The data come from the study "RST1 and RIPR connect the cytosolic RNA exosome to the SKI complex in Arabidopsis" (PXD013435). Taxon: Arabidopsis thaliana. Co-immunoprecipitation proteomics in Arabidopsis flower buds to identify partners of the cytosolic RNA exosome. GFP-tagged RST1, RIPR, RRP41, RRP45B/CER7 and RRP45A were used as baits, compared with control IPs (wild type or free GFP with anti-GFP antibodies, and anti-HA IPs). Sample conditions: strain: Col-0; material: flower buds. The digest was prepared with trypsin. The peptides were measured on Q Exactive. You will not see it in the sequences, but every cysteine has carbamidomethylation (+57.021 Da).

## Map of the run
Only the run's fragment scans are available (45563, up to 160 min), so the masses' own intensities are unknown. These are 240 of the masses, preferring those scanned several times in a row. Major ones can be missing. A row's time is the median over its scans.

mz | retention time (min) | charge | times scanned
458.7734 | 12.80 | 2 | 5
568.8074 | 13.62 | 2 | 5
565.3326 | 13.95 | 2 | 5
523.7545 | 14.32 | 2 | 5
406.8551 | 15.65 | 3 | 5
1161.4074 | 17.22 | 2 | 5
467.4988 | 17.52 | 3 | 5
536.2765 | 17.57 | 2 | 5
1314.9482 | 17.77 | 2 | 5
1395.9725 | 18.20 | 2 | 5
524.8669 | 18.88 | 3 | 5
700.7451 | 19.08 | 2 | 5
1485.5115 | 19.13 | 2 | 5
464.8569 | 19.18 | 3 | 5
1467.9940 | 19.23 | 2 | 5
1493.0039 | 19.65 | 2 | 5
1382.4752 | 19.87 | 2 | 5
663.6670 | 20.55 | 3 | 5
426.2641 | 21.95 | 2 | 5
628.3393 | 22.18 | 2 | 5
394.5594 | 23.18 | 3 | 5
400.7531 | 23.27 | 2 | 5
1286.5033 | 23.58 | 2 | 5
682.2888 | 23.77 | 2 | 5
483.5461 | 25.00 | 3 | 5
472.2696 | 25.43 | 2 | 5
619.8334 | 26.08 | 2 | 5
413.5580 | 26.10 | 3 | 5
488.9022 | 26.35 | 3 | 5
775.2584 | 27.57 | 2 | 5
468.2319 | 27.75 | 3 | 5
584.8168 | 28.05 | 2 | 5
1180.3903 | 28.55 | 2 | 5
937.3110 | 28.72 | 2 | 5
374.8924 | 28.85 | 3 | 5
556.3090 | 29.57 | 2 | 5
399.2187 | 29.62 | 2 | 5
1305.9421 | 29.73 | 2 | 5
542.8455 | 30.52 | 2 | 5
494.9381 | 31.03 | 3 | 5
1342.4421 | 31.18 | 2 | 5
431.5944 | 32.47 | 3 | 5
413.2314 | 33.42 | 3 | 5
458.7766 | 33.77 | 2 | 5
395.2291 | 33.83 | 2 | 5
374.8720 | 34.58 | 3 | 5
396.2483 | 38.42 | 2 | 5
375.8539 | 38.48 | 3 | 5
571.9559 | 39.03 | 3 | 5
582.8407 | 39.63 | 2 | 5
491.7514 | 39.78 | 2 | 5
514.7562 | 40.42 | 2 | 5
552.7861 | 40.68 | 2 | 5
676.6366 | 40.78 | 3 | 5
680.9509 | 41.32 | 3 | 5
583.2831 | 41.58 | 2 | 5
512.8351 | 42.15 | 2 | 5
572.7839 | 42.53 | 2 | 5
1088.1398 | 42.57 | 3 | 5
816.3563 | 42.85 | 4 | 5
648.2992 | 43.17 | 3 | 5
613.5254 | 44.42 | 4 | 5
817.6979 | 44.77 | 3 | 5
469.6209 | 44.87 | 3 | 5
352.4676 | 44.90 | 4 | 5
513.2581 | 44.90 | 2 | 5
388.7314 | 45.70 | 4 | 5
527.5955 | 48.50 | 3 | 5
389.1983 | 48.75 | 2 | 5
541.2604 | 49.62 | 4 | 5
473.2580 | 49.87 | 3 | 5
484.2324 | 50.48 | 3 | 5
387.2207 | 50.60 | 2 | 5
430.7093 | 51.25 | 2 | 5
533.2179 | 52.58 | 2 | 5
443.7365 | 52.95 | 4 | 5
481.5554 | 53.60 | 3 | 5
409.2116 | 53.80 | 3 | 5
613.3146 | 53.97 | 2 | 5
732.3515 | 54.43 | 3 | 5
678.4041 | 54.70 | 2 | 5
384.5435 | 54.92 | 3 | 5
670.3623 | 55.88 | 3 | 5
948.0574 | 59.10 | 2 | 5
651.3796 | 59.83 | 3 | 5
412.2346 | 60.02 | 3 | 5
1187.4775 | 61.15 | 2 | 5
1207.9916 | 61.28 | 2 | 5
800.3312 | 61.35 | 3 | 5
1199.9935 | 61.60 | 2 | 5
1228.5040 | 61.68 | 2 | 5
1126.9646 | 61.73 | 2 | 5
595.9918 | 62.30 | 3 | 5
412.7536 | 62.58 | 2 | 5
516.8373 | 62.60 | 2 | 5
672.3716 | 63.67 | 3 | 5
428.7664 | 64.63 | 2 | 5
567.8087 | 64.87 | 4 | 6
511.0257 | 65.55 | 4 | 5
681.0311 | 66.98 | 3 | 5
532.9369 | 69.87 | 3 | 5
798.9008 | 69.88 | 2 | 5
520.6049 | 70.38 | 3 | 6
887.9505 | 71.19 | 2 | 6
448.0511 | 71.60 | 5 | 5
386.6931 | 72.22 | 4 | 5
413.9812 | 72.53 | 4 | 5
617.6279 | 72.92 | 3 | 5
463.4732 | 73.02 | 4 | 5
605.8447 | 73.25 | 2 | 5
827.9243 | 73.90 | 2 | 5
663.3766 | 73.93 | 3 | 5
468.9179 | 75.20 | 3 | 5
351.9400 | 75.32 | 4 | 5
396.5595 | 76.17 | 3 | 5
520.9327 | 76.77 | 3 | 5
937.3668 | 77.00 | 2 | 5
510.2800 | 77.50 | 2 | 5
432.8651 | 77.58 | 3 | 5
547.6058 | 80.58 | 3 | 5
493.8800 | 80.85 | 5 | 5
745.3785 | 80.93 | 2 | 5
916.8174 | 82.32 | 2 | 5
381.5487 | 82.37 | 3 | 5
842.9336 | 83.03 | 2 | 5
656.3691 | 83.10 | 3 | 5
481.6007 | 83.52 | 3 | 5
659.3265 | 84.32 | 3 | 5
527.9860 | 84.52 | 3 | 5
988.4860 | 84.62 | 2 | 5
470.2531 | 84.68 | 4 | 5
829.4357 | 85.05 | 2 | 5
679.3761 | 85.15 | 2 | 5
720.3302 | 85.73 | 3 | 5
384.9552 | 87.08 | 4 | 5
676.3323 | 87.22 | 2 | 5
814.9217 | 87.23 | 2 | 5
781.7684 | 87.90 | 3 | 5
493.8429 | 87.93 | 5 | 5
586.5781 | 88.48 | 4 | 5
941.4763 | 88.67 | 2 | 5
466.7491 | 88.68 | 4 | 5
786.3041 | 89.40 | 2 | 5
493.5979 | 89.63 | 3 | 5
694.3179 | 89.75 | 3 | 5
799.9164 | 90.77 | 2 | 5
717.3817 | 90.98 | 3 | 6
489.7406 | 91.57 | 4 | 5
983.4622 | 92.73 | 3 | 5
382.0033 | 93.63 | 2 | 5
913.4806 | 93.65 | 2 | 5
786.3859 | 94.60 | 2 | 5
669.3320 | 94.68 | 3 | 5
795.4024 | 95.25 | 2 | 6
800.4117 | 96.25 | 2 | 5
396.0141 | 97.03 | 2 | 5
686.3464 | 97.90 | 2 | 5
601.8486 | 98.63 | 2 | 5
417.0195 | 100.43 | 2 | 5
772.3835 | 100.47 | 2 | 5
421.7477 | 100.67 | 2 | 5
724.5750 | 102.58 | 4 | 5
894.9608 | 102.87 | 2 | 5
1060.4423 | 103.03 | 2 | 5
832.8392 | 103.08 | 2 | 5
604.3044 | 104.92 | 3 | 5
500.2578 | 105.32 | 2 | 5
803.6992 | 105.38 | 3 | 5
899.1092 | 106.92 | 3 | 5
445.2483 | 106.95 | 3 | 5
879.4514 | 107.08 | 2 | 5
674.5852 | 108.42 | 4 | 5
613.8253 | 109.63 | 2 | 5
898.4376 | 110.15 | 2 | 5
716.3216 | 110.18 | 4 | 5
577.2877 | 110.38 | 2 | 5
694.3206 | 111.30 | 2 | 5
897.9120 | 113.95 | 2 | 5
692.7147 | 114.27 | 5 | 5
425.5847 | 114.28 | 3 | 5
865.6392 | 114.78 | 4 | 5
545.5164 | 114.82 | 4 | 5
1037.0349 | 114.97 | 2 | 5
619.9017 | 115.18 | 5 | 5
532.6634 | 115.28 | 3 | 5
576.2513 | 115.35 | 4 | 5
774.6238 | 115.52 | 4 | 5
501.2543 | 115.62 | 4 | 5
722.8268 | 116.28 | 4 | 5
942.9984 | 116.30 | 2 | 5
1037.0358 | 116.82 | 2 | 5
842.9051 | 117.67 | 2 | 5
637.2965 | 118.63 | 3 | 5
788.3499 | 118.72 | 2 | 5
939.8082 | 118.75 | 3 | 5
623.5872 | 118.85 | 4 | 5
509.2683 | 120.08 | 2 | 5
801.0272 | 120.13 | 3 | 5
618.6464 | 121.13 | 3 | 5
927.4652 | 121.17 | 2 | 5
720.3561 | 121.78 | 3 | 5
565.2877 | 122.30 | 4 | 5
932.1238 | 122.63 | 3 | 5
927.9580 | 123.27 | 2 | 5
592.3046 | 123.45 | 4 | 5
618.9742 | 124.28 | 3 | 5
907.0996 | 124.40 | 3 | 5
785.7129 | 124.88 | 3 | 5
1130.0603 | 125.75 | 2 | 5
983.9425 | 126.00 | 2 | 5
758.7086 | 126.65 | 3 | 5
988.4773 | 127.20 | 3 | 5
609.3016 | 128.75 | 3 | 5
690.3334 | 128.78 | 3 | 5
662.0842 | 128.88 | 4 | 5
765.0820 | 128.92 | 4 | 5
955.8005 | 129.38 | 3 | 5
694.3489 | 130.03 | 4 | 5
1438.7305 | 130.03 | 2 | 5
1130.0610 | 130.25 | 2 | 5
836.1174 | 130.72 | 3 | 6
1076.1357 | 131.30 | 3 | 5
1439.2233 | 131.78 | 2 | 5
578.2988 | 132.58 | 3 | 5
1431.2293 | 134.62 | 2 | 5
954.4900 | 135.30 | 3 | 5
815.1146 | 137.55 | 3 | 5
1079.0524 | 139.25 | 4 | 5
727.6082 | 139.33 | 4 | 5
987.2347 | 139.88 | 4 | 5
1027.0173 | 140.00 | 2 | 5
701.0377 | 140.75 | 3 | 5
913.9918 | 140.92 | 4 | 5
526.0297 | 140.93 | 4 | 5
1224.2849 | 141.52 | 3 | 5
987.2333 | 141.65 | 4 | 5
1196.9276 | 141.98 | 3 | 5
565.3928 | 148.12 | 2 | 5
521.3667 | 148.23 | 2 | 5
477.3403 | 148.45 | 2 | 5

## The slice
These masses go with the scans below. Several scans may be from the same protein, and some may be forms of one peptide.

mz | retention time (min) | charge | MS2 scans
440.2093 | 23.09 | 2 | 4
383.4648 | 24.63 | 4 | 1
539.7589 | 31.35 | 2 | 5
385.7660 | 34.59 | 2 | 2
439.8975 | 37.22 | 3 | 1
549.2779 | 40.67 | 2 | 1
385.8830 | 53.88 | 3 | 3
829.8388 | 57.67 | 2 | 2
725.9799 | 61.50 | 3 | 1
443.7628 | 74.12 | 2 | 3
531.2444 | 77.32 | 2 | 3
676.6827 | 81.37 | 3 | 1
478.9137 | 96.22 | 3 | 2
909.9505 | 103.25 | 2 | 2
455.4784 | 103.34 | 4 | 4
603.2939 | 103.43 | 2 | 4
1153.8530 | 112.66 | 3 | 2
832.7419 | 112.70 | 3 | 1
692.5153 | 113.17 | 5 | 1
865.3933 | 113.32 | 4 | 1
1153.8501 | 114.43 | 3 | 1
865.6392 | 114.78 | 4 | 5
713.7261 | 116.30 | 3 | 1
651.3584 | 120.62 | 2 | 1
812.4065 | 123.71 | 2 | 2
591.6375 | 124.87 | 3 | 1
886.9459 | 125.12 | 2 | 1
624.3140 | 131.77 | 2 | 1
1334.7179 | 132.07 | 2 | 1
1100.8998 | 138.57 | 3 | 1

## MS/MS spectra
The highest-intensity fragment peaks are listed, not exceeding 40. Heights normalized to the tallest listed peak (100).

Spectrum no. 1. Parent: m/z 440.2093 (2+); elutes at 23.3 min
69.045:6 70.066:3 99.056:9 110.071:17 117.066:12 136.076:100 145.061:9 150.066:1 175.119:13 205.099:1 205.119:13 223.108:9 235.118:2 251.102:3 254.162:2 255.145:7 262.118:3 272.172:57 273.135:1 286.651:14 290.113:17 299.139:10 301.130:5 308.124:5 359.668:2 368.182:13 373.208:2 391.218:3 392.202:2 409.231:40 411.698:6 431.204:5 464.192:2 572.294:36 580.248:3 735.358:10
Possible identities:
- GSYYHPR	0.99
Matched peaks: immonium P = 70.066; immonium H = 110.071; a2+ = 117.066; immonium Y = 136.076; b2+ = 145.061; y1+ = 175.119; int(SY-CO) = 223.108; int(HP) = 235.118; int(SY) = 251.102; y2-H2O+ = 254.162; y2-NH3+ = 255.145; y2+ = 272.172; int(YH-CO) = 273.135; y4++ = 286.651; b3-H2O+ = 290.113; int(YH) = 301.130; b3+ = 308.124; y5-NH3++ = 359.668; y5++ = 368.182; y3-H2O+ = 391.218; y3-NH3+ = 392.202; y3+ = 409.231; y6++ = 411.698; p-H2O++ = 431.204; int(YYH) = 464.192; y4+ = 572.294; y5+ = 735.358

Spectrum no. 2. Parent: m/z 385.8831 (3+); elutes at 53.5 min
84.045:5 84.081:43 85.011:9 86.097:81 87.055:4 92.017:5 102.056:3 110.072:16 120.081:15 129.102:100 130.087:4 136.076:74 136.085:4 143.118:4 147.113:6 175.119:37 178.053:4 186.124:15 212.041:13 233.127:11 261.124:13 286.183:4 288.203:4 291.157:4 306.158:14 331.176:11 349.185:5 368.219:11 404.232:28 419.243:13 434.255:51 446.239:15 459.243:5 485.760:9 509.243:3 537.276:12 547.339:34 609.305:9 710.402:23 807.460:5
Possible identities:
- GKYPYIMRK	0.99
Matched peaks: immonium K-NH3 = 84.081; immonium L/I = 86.097; y1-H2O+ = 129.102; y1-NH3+ = 130.087; immonium Y = 136.076; y1+ = 147.113; b2+ = 186.124; int(YP-CO) = 233.127; int(YP) = 261.124; y2-NH3+ = 286.183; b3-H2O+ = 331.176; b3+ = 349.185; y6++ = 404.232; y3+ = 434.255; b4+ = 446.239; y7++ = 485.760; y4+ = 547.339; b5+ = 609.305; y5+ = 710.402; y6+ = 807.460

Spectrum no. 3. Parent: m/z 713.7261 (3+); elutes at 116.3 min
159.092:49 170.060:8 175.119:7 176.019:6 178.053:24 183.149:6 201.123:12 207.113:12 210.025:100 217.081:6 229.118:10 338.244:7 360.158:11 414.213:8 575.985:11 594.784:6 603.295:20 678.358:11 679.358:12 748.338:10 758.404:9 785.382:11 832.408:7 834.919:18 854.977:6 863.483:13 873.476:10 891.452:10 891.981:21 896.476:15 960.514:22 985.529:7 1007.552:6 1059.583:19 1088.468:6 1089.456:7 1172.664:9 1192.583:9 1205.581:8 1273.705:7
Possible identities:
- AVWGPLNQTIVSGGEDKVIR	0.90
Matched peaks: immonium W = 159.092; y1+ = 175.119; b4+ = 414.213; y14++ = 758.404; y16-NH3++ = 854.977; y16++ = 863.483; y8+ = 873.476; y17++ = 891.981; y9+ = 960.514; y10+ = 1059.583; y11+ = 1172.664; y12+ = 1273.705

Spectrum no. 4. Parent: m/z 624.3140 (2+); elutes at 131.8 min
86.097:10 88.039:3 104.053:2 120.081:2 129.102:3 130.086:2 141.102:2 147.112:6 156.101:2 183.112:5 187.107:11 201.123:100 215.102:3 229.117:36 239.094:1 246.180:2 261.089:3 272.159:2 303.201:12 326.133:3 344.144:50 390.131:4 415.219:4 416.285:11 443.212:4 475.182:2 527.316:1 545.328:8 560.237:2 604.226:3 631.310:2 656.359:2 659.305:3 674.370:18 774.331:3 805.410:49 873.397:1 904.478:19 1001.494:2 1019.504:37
Possible identities:
- DLDVMEELGVK	0.99
Matched peaks: immonium L/I = 86.097; a1+ = 88.039; immonium M = 104.053; y1-H2O+ = 129.102; y1-NH3+ = 130.086; y1+ = 147.112; int(DV-CO) = 187.107; a2+ = 201.123; int(DV) = 215.102; b2+ = 229.117; y2+ = 246.180; int(ME) = 261.089; y3+ = 303.201; b3-H2O+ = 326.133; b3+ = 344.144; int(MEE) = 390.131; a4+ = 415.219; y4+ = 416.285; b4+ = 443.212; int(DVME) = 475.182; y5-H2O+ = 527.316; y5+ = 545.328; y6-H2O+ = 656.359; y6+ = 674.370; y7+ = 805.410; y8+ = 904.478; y9-H2O+ = 1001.494; y9+ = 1019.504

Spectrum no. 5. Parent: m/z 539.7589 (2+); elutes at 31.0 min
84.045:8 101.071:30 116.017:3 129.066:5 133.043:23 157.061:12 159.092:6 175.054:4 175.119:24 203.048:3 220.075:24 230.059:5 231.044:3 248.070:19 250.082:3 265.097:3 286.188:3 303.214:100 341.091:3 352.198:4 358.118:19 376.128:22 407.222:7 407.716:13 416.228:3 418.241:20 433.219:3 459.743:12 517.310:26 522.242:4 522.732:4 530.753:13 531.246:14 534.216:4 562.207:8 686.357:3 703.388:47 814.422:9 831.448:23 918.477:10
Possible identities:
- CSQWVDKR	0.99
Matched peaks: immonium Q-NH3 = 84.045; immonium Q = 101.071; a1+ = 133.043; immonium W = 159.092; y1+ = 175.119; a2+ = 220.075; b2-H2O+ = 230.059; b2+ = 248.070; y2-NH3+ = 286.188; y2+ = 303.214; y5++ = 352.198; b3-H2O+ = 358.118; b3+ = 376.128; y6-H2O++ = 407.222; y6-NH3++ = 407.716; y6++ = 416.228; y3+ = 418.241; y7++ = 459.743; y4+ = 517.310; p-H2O++ = 530.753; p-NH3++ = 531.246; a4+ = 534.216; b4+ = 562.207; y5-NH3+ = 686.357; y5+ = 703.388; y6-NH3+ = 814.422; y6+ = 831.448; y7+ = 918.477

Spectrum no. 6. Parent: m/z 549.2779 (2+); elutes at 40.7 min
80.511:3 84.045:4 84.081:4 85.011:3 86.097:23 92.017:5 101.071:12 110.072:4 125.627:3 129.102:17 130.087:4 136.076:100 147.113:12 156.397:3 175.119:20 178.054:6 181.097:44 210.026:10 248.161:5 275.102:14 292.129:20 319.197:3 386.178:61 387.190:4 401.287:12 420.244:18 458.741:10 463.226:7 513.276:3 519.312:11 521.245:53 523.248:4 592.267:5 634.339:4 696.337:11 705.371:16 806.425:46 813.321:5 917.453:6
Possible identities:
- YQTADVTATK	0.99
Matched peaks: immonium Q-NH3 = 84.045; immonium K-NH3 = 84.081; immonium Q = 101.071; y1-H2O+ = 129.102; y1-NH3+ = 130.087; immonium Y = 136.076; y1+ = 147.113; y2+ = 248.161; b2-NH3+ = 275.102; b2+ = 292.129; y3+ = 319.197; int(TADV) = 387.190; y4+ = 420.244; y9-H2O++ = 458.741; y5+ = 519.312; y6+ = 634.339; y7+ = 705.371; y8+ = 806.425; y9-NH3+ = 917.453

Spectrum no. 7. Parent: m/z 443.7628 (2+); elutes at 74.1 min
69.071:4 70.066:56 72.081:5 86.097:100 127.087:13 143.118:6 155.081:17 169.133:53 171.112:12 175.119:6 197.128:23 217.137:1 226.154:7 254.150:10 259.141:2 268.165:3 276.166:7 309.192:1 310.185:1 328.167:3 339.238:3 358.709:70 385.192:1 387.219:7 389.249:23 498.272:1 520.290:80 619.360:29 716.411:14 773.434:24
Possible identities:
- IGPVMITR	0.99
Matched peaks: immonium P = 70.066; immonium V = 72.081; immonium L/I = 86.097; int(GP-CO) = 127.087; a2+ = 143.118; int(GP) = 155.081; int(PV-CO) = 169.133; b2+ = 171.112; y1+ = 175.119; int(PV) = 197.128; int(GPV) = 254.150; y2-NH3+ = 259.141; b3+ = 268.165; y2+ = 276.166; y5++ = 310.185; int(PVM) = 328.167; y6++ = 358.709; int(GPVM) = 385.192; y7++ = 387.219; y3+ = 389.249; b5+ = 498.272; y4+ = 520.290; y5+ = 619.360; y6+ = 716.411; y7+ = 773.434

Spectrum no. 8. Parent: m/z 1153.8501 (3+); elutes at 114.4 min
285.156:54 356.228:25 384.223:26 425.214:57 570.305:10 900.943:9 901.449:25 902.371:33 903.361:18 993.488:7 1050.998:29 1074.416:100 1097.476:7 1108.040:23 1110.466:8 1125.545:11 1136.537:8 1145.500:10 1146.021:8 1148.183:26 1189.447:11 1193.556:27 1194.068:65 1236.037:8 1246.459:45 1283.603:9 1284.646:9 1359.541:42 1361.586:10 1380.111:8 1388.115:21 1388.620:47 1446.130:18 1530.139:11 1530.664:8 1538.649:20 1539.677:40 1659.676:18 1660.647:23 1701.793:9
Possible identities:
- GLNVWDGFTHRYPEKGGADLGN(deam)GDTTCDSYR	0.90
Matched peaks: b3+ = 285.156; a4+ = 356.228; b4+ = 384.223; y3+ = 425.214; b5+ = 570.305; b15++ = 900.943; y7+ = 902.371; b18++ = 993.488; b19++ = 1050.998; y9+ = 1074.416; p-NH3+++ = 1148.183; y10+ = 1189.447; b22++ = 1193.556; b22++ isotope = 1194.068; y11+ = 1246.459; b11+ = 1283.603; y12+ = 1359.541; y25++ = 1388.115; y25++ isotope = 1388.620; y27-NH3++ = 1530.139; y27++ = 1538.649; y16+ = 1659.676

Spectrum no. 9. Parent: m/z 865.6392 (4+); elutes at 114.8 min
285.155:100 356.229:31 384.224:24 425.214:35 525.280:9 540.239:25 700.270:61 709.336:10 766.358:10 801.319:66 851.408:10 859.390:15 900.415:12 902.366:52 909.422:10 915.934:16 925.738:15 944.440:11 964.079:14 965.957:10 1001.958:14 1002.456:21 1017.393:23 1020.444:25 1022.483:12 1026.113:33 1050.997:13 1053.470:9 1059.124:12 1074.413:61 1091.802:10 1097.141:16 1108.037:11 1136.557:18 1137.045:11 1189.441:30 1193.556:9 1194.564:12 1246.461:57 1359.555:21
The same neutral mass as scan 8, at another charge and at about the same time. Shared peaks include that scan's b19++, b22++, y3+, y7+, y9+, y10+, y11+ and y12+.
Possible identities:
- GLNVWDGFTHRYPEKGGADLGN(deam)GDTTCDSYR	0.98
Matched peaks: b3+ = 285.155; a4+ = 356.229; b4+ = 384.224; y3+ = 425.214; y4+ = 540.239; y5+ = 700.270; y6+ = 801.319; y7+ = 902.366; y25+++ = 925.738; y26+++ = 964.079; y8+ = 1017.393; y27+++ = 1026.113; b19++ = 1050.997; y28+++ = 1059.124; y9+ = 1074.413; y29+++ = 1097.141; y10+ = 1189.441; b22++ = 1193.556; y11+ = 1246.461; y12+ = 1359.555

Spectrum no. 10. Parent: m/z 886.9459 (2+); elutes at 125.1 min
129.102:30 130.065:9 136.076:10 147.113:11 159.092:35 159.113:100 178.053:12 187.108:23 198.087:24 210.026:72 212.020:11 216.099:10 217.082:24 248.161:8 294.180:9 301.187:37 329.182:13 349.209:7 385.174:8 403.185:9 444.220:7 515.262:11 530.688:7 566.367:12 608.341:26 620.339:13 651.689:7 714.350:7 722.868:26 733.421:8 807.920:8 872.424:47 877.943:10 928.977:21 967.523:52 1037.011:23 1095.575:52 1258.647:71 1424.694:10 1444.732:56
Possible identities:
- ASGLWYQSFLRDTTK	0.90
Matched peaks: y1-H2O+ = 129.102; immonium Y = 136.076; y1+ = 147.113; immonium W = 159.092; b3-H2O+ = 198.087; b3+ = 216.099; int(DT) = 217.082; y2+ = 248.161; a4+ = 301.187; b4+ = 329.182; y3+ = 349.209; b5+ = 515.262; y5+ = 620.339; y11-NH3++ = 714.350; y11++ = 722.868; y6+ = 733.421; y13++ = 807.920; p-H2O++ = 877.943; y8+ = 967.523; y9+ = 1095.575; y10+ = 1258.647; b12+ = 1424.694; y11+ = 1444.732

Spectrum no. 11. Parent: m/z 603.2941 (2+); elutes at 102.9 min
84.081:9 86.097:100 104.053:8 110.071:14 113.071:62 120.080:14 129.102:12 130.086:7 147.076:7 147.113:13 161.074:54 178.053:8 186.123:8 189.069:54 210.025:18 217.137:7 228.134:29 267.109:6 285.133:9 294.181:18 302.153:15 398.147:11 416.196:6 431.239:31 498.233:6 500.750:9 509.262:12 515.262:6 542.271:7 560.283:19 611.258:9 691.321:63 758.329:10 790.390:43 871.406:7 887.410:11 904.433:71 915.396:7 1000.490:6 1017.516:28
Possible identities:
- GMLNVMEHFK	0.99
Matched peaks: immonium K-NH3 = 84.081; immonium L/I = 86.097; immonium M = 104.053; immonium H = 110.071; immonium F = 120.080; y1-H2O+ = 129.102; y1-NH3+ = 130.086; y1+ = 147.113; a2+ = 161.074; b2+ = 189.069; int(LN) = 228.134; int(EH) = 267.109; int(HF) = 285.133; y2+ = 294.181; b3+ = 302.153; int(MEH) = 398.147; b4+ = 416.196; y3+ = 431.239; b5-NH3+ = 498.233; y8-NH3++ = 500.750; y8++ = 509.262; b5+ = 515.262; y4-H2O+ = 542.271; y4+ = 560.283; y5+ = 691.321; y6+ = 790.390; y7-NH3+ = 887.410; y7+ = 904.433; y8-NH3+ = 1000.490; y8+ = 1017.516

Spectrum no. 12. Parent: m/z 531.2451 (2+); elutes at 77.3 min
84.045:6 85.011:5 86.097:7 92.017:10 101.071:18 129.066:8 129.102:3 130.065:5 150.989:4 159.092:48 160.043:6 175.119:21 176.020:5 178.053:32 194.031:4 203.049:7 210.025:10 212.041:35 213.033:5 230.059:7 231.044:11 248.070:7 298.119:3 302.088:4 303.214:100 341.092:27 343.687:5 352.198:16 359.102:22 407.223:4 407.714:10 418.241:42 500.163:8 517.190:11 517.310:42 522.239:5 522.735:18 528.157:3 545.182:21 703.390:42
Compared with scan 5, this peptide measures about 17.03 Da lighter. The peaks in common include scan 5's b2+, y1+, y2+, y3+, y4+, y5+ and y5++. Shifted by that mass, divided by the ion's charge: scan 5's b3+ to 359.102, b4+ to 545.182, y6++ to 407.714.
Possible identities:
- CSQ(-nh3)WVDKR	0.75
- anything else	0.25
Matched peaks: immonium W = 159.092; y1+ = 175.119; b2-H2O+ = 230.059; b2+ = 248.070; int(Q(-nh3)W) = 298.119; y2+ = 303.214; b3-H2O+ = 341.092; y5-NH3++ = 343.687; y5++ = 352.198; b3+ = 359.102; y6++ = 407.714; y3+ = 418.241; a4+ = 517.190; y4+ = 517.310; p-H2O++ = 522.239; p-NH3++ = 522.735; b4-NH3+ = 528.157; b4+ = 545.182; y5+ = 703.390

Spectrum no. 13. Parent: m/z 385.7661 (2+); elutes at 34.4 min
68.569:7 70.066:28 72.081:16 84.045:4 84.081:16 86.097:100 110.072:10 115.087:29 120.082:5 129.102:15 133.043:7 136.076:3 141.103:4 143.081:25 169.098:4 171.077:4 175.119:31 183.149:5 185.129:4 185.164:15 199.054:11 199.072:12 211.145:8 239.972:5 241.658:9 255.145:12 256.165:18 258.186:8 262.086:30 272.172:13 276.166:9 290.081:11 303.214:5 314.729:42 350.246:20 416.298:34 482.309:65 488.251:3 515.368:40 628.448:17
Possible identities:
- AALVLKR	0.99
Matched peaks: immonium V = 72.081; immonium K-NH3 = 84.081; immonium L/I = 86.097; a2+ = 115.087; b2+ = 143.081; y1+ = 175.119; int(AL) = 185.129; b3+ = 256.165; y4++ = 258.186; y2+ = 303.214; y5++ = 314.729; y6++ = 350.246; y3+ = 416.298; y4+ = 515.368; y5+ = 628.448

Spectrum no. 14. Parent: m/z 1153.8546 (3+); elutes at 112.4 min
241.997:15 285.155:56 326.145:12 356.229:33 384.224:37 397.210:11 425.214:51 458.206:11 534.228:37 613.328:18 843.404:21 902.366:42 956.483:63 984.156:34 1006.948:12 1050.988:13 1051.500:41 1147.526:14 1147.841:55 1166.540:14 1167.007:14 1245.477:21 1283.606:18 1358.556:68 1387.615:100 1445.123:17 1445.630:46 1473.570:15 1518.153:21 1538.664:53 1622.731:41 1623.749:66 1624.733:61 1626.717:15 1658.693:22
Possible identities:
- GLNVWDGFTHRYPEKGGADLGNGDTTCDSYR as its M+1 isotope	0.90
Matched peaks: b3+ = 285.155; a4+ = 356.229; b4+ = 384.224; y3+ = 425.214; int(VWDG) = 458.206; y7+ = 902.366; b19++ = 1050.988; p-H2O+++ = 1147.526; p-NH3+++ = 1147.841; y11+ = 1245.477; y12+ = 1358.556; y25++ = 1387.615; y26++ = 1445.123; y26++ isotope = 1445.630; y13+ = 1473.570

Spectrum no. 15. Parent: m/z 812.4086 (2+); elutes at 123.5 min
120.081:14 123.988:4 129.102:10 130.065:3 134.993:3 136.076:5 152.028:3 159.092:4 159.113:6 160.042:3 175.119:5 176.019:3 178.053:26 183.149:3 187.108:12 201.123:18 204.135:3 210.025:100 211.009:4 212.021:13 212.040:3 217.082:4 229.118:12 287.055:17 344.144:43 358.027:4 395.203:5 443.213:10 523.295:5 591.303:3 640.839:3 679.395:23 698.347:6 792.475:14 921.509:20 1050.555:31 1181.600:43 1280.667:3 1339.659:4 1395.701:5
Compared with scan 4, this peptide measures about 376.19 Da heavier. Recurring here: scan 4's b2+, b3+ and b4+. Moved by the same mass: scan 4's y1+ to 523.295 (y4+ here), y3+ to 679.395 (y6+ here), y4+ to 792.475 (y7+ here), y5+ to 921.509 (y8+ here), y6+ to 1050.555 (y9+ here).
Possible identities:
- DLDVMEELGVKGYR	0.99
Matched peaks: immonium Y = 136.076; y1+ = 175.119; a2+ = 201.123; b2+ = 229.118; b3+ = 344.144; y3+ = 395.203; b4+ = 443.213; y4+ = 523.295; y10++ = 591.303; y11++ = 640.839; y6+ = 679.395; y12++ = 698.347; y7+ = 792.475; y8+ = 921.509; y9+ = 1050.555; y10+ = 1181.600; y11+ = 1280.667; y12+ = 1395.701

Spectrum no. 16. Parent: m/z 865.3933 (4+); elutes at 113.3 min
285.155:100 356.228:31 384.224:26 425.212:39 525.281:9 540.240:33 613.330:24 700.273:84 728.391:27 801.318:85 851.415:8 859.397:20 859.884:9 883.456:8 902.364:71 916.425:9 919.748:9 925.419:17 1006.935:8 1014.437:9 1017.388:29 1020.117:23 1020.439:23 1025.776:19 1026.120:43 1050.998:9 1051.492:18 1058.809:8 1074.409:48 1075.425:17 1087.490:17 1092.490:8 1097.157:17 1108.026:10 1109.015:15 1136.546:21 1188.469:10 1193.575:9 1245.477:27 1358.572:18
Against scan 9, this peptide measures about 0.98 Da lighter. Shared peaks include scan 9's b19++, y3+, y4+, y5+, y6+, y7+, y8+ and y9+. Moved by the same mass, divided by the ion's charge: scan 9's y10+ to 1188.469, y11+ to 1245.477, y12+ to 1358.572, y25+++ to 925.419, y27+++ to 1025.776.
Possible identities:
- GLNVWDGFTHRYPEKGGADLGNGDTTCDSYR	0.90
Matched peaks: b3+ = 285.155; a4+ = 356.228; b4+ = 384.224; y3+ = 425.212; y4+ = 540.240; y5+ = 700.273; y6+ = 801.318; y7+ = 902.364; y25+++ = 925.419; y19++ = 1006.935; y8+ = 1017.388; y27+++ = 1025.776; b19++ = 1050.998; b19++ isotope = 1051.492; y28+++ = 1058.809; y9+ = 1074.409; y10+ = 1188.469; y11+ = 1245.477; y12+ = 1358.572

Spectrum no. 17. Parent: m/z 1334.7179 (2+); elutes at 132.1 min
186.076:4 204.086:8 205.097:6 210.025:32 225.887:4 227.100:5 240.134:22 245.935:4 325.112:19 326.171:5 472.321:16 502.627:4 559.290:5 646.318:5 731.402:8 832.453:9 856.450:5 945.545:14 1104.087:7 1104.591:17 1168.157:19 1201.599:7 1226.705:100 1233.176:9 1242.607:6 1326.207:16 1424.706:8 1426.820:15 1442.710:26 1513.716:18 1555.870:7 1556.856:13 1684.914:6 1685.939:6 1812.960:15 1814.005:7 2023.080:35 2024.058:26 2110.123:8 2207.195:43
Possible identities:
- GFEKPSPIQEESIPIALTGSDILAR	0.99
Matched peaks: b2+ = 205.097; y4+ = 472.321; b5+ = 559.290; b6+ = 646.318; y7+ = 731.402; y8+ = 832.453; b8+ = 856.450; y9+ = 945.545; y21++ = 1104.087; y21++ isotope = 1104.591; y22++ = 1168.157; y12+ = 1226.705; b11+ = 1242.607; p-NH3++ = 1326.207; b13-H2O+ = 1424.706; y14+ = 1426.820; b13+ = 1442.710; y15+ = 1555.870; y16+ = 1684.914; y17+ = 1812.960; y19+ = 2023.080; y20+ = 2110.123; y21+ = 2207.195

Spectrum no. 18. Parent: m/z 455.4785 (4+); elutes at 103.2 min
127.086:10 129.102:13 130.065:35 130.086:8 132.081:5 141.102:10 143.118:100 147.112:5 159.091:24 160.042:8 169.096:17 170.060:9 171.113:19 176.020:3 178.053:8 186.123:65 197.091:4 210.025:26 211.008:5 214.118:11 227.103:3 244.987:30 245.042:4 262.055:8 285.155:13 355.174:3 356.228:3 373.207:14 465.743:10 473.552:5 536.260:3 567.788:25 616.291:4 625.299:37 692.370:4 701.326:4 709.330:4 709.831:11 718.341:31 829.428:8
Compared with scan 8, the neutral mass is about 1640.64 Da lighter. The peaks in common include that scan's b3+. Shifted by that mass, divided by the ion's charge: that scan's y25++ to 567.788 (y9++ here), y27++ to 718.341 (y11++ here).
Possible identities:
- GLNVWDGFTHRYPEK	0.99
Matched peaks: y1-H2O+ = 129.102; y1-NH3+ = 130.086; a2+ = 143.118; y1+ = 147.112; immonium W = 159.091; b2+ = 171.113; int(NV-CO) = 186.123; int(NV) = 214.118; int(PE) = 227.103; b3+ = 285.155; y3+ = 373.207; y7++ = 465.743; y9++ = 567.788; y10-H2O++ = 616.291; y10++ = 625.299; y5+ = 692.370; y11-H2O++ = 709.330; y11-NH3++ = 709.831; y11++ = 718.341; y6+ = 829.428

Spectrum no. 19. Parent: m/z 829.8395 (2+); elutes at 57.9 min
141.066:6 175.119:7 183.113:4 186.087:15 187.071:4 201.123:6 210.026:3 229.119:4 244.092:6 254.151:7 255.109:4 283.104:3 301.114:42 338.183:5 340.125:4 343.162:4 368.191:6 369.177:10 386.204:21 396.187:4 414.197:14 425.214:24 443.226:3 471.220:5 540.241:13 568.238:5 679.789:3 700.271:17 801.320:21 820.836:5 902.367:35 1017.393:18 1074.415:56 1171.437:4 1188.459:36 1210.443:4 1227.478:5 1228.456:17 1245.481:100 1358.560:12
Relative to scan 16, this peptide measures about 1799.88 Da lighter. The peaks in common include that scan's y5+, y6+, y7+, y8+, y9+, y10+, y11+ and y12+.
Possible identities:
- GGADLGNGDTTCDSYR	0.99
Matched peaks: y1+ = 175.119; b3+ = 186.087; int(AD) = 187.071; int(DL-CO) = 201.123; int(DL) = 229.119; int(GAD) = 244.092; b4-H2O+ = 283.104; b4+ = 301.114; y2+ = 338.183; a5+ = 386.204; b5-H2O+ = 396.187; b5+ = 414.197; y3+ = 425.214; a6+ = 443.226; b6+ = 471.220; y4+ = 540.241; b7-NH3+ = 568.238; y12++ = 679.789; y5+ = 700.271; y6+ = 801.320; p-H2O++ = 820.836; y7+ = 902.367; y8+ = 1017.393; y9+ = 1074.415; y10-NH3+ = 1171.437; y10+ = 1188.459; y11-H2O+ = 1227.478; y11-NH3+ = 1228.456; y11+ = 1245.481; y12+ = 1358.560

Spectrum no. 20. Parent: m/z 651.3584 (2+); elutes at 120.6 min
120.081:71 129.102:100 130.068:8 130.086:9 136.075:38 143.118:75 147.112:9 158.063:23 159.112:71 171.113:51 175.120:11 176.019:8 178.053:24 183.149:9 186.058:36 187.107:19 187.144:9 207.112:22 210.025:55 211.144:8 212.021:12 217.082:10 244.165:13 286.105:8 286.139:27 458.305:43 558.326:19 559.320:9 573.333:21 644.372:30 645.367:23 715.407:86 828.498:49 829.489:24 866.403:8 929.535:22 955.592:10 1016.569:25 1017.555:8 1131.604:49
Possible identities:
- AVDSTLAADLGLR	0.99
Matched peaks: a2+ = 143.118; b2+ = 171.113; y1+ = 175.120; b3+ = 286.139; y4+ = 458.305; y5+ = 573.333; y6+ = 644.372; y7+ = 715.407; y8+ = 828.498; y9+ = 929.535; y10+ = 1016.569; y11+ = 1131.604

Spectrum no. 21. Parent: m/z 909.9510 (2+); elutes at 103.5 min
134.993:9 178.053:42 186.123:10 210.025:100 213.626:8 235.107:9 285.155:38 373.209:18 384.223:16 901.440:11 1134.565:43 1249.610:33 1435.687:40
Possible identities:
- GLNVWDGFTHRYPEK	0.90
Matched peaks: b3+ = 285.155; y3+ = 373.209; b4+ = 384.223; p-NH3++ = 901.440; y9+ = 1134.565; y10+ = 1249.610; y11+ = 1435.687

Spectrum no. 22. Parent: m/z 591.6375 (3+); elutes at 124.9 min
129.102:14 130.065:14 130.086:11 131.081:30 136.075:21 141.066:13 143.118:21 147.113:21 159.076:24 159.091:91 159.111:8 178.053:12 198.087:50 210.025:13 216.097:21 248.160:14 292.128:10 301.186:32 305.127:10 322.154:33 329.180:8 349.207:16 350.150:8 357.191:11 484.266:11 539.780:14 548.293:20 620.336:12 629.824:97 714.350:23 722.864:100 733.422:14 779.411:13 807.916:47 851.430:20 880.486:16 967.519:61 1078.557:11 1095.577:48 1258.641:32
The same neutral mass as scan 10, in a different charge state and at about the same time. Shared peaks include scan 10's y3+, y5+, y6+, y8+, y9+, y10+, y11++ and y13++.
Possible identities:
- ASGLWYQSFLRDTTK	0.99
Matched peaks: y1-H2O+ = 129.102; y1-NH3+ = 130.086; a2+ = 131.081; immonium Y = 136.075; b2-H2O+ = 141.066; y1+ = 147.113; b2+ = 159.076; immonium W = 159.091; b3-H2O+ = 198.087; b3+ = 216.097; y2+ = 248.160; int(YQ) = 292.128; a4+ = 301.186; int(WY-CO) = 322.154; b4+ = 329.180; y3+ = 349.207; int(WY) = 350.150; int(GLW) = 357.191; y8++ = 484.266; y9-NH3++ = 539.780; y9++ = 548.293; y5+ = 620.336; y10++ = 629.824; y11-NH3++ = 714.350; y11++ = 722.864; y6+ = 733.422; y12++ = 779.411; y13++ = 807.916; y14++ = 851.430; y7+ = 880.486; y8+ = 967.519; y9-NH3+ = 1078.557; y9+ = 1095.577; y10+ = 1258.641

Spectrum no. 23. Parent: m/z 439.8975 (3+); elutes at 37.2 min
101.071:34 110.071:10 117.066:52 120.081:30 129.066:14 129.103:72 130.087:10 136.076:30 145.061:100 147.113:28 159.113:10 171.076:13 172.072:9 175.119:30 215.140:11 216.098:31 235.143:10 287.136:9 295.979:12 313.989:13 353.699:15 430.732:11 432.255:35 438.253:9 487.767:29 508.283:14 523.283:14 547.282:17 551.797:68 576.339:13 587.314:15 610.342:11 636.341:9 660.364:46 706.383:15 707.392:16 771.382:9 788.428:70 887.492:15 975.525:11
Possible identities:
- SGAGASVQLDKER	0.99
Matched peaks: immonium Q = 101.071; a2+ = 117.066; int(GA) = 129.066; b2+ = 145.061; y1+ = 175.119; b3+ = 216.098; y2-NH3+ = 287.136; y3+ = 432.255; y8++ = 487.767; y9++ = 523.283; y4+ = 547.282; y10++ = 551.797; y11++ = 587.314; y5+ = 660.364; y6+ = 788.428; y7+ = 887.492

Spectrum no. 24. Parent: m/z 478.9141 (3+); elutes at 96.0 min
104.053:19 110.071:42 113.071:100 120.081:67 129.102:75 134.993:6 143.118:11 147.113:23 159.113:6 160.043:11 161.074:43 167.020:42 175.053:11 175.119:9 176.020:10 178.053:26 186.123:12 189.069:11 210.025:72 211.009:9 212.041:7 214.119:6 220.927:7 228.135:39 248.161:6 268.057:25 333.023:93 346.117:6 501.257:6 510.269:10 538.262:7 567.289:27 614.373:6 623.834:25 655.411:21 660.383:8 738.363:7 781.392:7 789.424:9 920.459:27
Relative to scan 11, this peptide measures about 229.15 Da heavier. The peaks in common include that scan's b2+ and y1+. Shifted by that mass, divided by the ion's charge: that scan's y3+ to 660.383 (y5+ here), y4+ to 789.424 (y6+ here), y5+ to 920.459 (y7+ here), y8++ to 623.834 (y10++ here).
Possible identities:
- GMLNVMEHFKTK	0.99
Matched peaks: immonium M = 104.053; immonium H = 110.071; immonium F = 120.081; y1-H2O+ = 129.102; y1+ = 147.113; a2+ = 161.074; b2+ = 189.069; y2+ = 248.161; y8++ = 510.269; y9++ = 567.289; y10++ = 623.834; y5+ = 660.383; y6+ = 789.424; y7+ = 920.459

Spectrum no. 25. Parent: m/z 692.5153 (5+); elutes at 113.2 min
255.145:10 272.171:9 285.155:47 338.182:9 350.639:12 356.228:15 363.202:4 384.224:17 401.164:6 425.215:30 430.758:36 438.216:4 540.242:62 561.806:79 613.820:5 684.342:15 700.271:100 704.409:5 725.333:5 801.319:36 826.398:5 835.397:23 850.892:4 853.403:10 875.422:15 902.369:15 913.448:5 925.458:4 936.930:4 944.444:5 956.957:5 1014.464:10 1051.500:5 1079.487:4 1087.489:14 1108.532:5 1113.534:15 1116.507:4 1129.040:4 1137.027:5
Same neutral mass as scan 16, at another charge and at about the same time. Shared peaks include that scan's b3+, b4+, y3+, y4+, y5+, y6+ and y7+.
Possible identities:
- GLNVWDGFTHRYPEKGGADLGNGDTTCDSYR	0.90
Matched peaks: b3+ = 285.155; y2+ = 338.182; y5++ = 350.639; a4+ = 356.228; b4+ = 384.224; y6++ = 401.164; y3+ = 425.215; y4+ = 540.242; y5+ = 700.271; y6+ = 801.319; y7+ = 902.369

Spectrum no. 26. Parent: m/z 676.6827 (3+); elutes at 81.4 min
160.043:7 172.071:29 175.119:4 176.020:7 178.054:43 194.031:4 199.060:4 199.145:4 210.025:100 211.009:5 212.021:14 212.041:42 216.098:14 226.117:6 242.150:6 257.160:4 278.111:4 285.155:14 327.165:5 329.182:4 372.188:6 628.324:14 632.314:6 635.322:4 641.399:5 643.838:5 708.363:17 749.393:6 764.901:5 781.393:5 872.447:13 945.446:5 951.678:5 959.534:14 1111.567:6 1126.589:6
Possible identities:
- GNLSQLEGGGENAAKDKVVAA	0.90
Matched peaks: b2+ = 172.071; y3-H2O+ = 242.150; a3+ = 257.160; b3+ = 285.155; int(LSQ) = 329.182; b4+ = 372.188; y14-NH3++ = 635.322; y14++ = 643.838; y15++ = 708.363; y16++ = 764.901; y18++ = 872.447

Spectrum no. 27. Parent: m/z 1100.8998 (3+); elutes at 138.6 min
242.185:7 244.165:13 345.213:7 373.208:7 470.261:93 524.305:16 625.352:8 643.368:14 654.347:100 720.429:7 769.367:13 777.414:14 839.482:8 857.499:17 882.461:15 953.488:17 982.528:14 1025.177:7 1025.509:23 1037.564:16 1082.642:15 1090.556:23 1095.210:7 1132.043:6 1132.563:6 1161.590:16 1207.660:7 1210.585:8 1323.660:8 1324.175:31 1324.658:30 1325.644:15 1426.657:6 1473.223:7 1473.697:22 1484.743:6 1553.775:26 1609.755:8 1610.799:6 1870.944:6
Possible identities:
- LLKGSYDFLGLNYYVTQYAHALDPSPPEK as its M+1 isotope	0.95
Matched peaks: int(LK) = 242.185; y3+ = 373.208; y4+ = 470.261; y6+ = 654.347; y7+ = 769.367; b7+ = 777.414; y8+ = 882.461; y9+ = 953.488; b9+ = 1037.564; y10+ = 1090.556; y20++ = 1132.043; y11+ = 1161.590; b11+ = 1207.660; b23++ = 1323.660; y12+ = 1324.658; y26++ = 1473.223; y14+ = 1553.775

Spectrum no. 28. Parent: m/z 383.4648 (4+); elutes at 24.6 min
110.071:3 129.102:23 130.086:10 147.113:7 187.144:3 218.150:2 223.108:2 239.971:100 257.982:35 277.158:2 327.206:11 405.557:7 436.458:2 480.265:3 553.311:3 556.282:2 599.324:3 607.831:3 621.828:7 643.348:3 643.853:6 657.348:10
Possible identities: not identified

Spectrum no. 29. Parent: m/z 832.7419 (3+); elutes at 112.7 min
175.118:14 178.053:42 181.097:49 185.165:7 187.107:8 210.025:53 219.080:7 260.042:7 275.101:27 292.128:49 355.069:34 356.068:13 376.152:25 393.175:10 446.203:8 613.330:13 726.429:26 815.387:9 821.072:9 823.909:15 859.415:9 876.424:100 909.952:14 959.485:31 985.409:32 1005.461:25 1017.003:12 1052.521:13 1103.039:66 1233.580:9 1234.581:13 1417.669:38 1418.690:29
Possible identities:
- YQTADVTATKGNEFEDYFLKR	0.99
Matched peaks: y1+ = 175.118; b2-NH3+ = 275.101; b2+ = 292.128; b3-NH3+ = 376.152; b3+ = 393.175; b4-H2O+ = 446.203; y5+ = 726.429; y13++ = 823.909; y15++ = 909.952; y16++ = 959.485; y17++ = 1017.003; y18++ = 1052.521; y19++ = 1103.039; b12-NH3+ = 1233.580; b12-NH3+ isotope = 1234.581; y11+ = 1417.669

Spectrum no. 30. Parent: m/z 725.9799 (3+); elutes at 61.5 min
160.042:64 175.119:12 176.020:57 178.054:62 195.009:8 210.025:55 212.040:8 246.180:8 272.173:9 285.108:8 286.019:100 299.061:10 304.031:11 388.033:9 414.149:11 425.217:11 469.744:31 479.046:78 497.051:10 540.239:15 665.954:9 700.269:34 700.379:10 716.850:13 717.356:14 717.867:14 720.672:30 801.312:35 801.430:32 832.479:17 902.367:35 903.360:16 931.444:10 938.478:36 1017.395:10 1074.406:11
Against scan 19, the neutral mass is about 517.25 Da heavier. Recurring here: that scan's y1+, y3+, y4+, y5+, y6+, y7+, y8+ and y9+. Shifted by that mass: scan 19's b5+ to 931.444 (b9+ here).
Possible identities:
- YPEKGGADLGNGDTTCDSYR	0.90
Matched peaks: y1+ = 175.119; y3+ = 425.217; y4+ = 540.239; y5+ = 700.269; y6+ = 801.312; y7+ = 902.367; b9+ = 931.444; y8+ = 1017.395; y9+ = 1074.406

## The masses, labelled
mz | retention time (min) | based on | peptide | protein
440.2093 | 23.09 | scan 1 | GSYYHPR | TGG2
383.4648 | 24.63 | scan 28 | unassigned | -
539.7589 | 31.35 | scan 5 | CSQWVDKR | TGG2
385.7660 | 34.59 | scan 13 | AALVLKR | RPL1
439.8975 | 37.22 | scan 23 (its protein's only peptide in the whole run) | SGAGASVQLDKER | Dbj|BAA91724.1 (Q9LT05) (rests on one peptide)
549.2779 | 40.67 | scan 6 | YQTADVTATK | RH12
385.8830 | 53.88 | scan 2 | GKYPYIMRK | TGG2
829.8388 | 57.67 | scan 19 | GGADLGNGDTTCDSYR | TGG2
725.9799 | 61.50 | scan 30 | YPEKGGADLGNGDTTCDSYR | TGG2
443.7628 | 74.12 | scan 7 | IGPVMITR | TGG2 (or a close relative)
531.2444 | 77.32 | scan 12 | CSQ(-nh3)WVDKR (uncertain) | TGG2, if the peptide is right
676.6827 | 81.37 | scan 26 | GNLSQLEGGGENAAKDKVVAA | WLIM1
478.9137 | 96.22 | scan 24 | GMLNVMEHFKTK | TGG2
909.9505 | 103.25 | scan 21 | GLNVWDGFTHRYPEK | TGG2 (or a close relative)
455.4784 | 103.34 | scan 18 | GLNVWDGFTHRYPEK | TGG2 (or a close relative)
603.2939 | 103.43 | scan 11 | GMLNVMEHFK | TGG2
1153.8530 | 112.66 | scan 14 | GLNVWDGFTHRYPEKGGADLGNGDTTCDSYR as its M+1 isotope | TGG2
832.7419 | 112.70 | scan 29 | YQTADVTATKGNEFEDYFLKR | RH12
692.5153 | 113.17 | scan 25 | GLNVWDGFTHRYPEKGGADLGNGDTTCDSYR | TGG2
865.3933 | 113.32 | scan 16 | GLNVWDGFTHRYPEKGGADLGNGDTTCDSYR | TGG2
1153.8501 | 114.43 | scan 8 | GLNVWDGFTHRYPEKGGADLGN(deam)GDTTCDSYR | TGG2
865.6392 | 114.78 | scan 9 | GLNVWDGFTHRYPEKGGADLGN(deam)GDTTCDSYR | TGG2
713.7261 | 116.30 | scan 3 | AVWGPLNQTIVSGGEDKVIR | TIF3I1
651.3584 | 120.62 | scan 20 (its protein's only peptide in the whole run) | AVDSTLAADLGLR | AN (rests on one peptide)
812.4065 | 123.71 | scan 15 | DLDVMEELGVKGYR | TGG2
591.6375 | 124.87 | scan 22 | ASGLWYQSFLRDTTK | TGG2
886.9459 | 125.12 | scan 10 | ASGLWYQSFLRDTTK | TGG2
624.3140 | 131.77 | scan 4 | DLDVMEELGVK | TGG2
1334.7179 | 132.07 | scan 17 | GFEKPSPIQEESIPIALTGSDILAR | RH12 (or a close relative)
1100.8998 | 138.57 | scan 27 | LLKGSYDFLGLNYYVTQYAHALDPSPPEK as its M+1 isotope | TGG2

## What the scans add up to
- Scans 1, 2, 4, 5, 7, 8, 9, 10, 11, 14, 15, 16, 18, 19, 21, 22, 24, 25, 27 and 30: 14 peptides of Myrosinase 2 (TGG2, Q9C5C2). These scans cover residues 77-107, 112-125, 236-243, 282-289, 322-330, 346-374, 402-420 and 513-527 of its 547 residues. 2 of the peptides could also come from a close relative. Scan 12 may belong here too.
- Scans 6, 17 and 29: 3 peptides of DEAD-box ATP-dependent RNA helicase 12 (RH12, Q9M2E0). These scans cover residues 113-133 and 143-167 of its 498 residues. 1 of the peptides could also come from a close relative.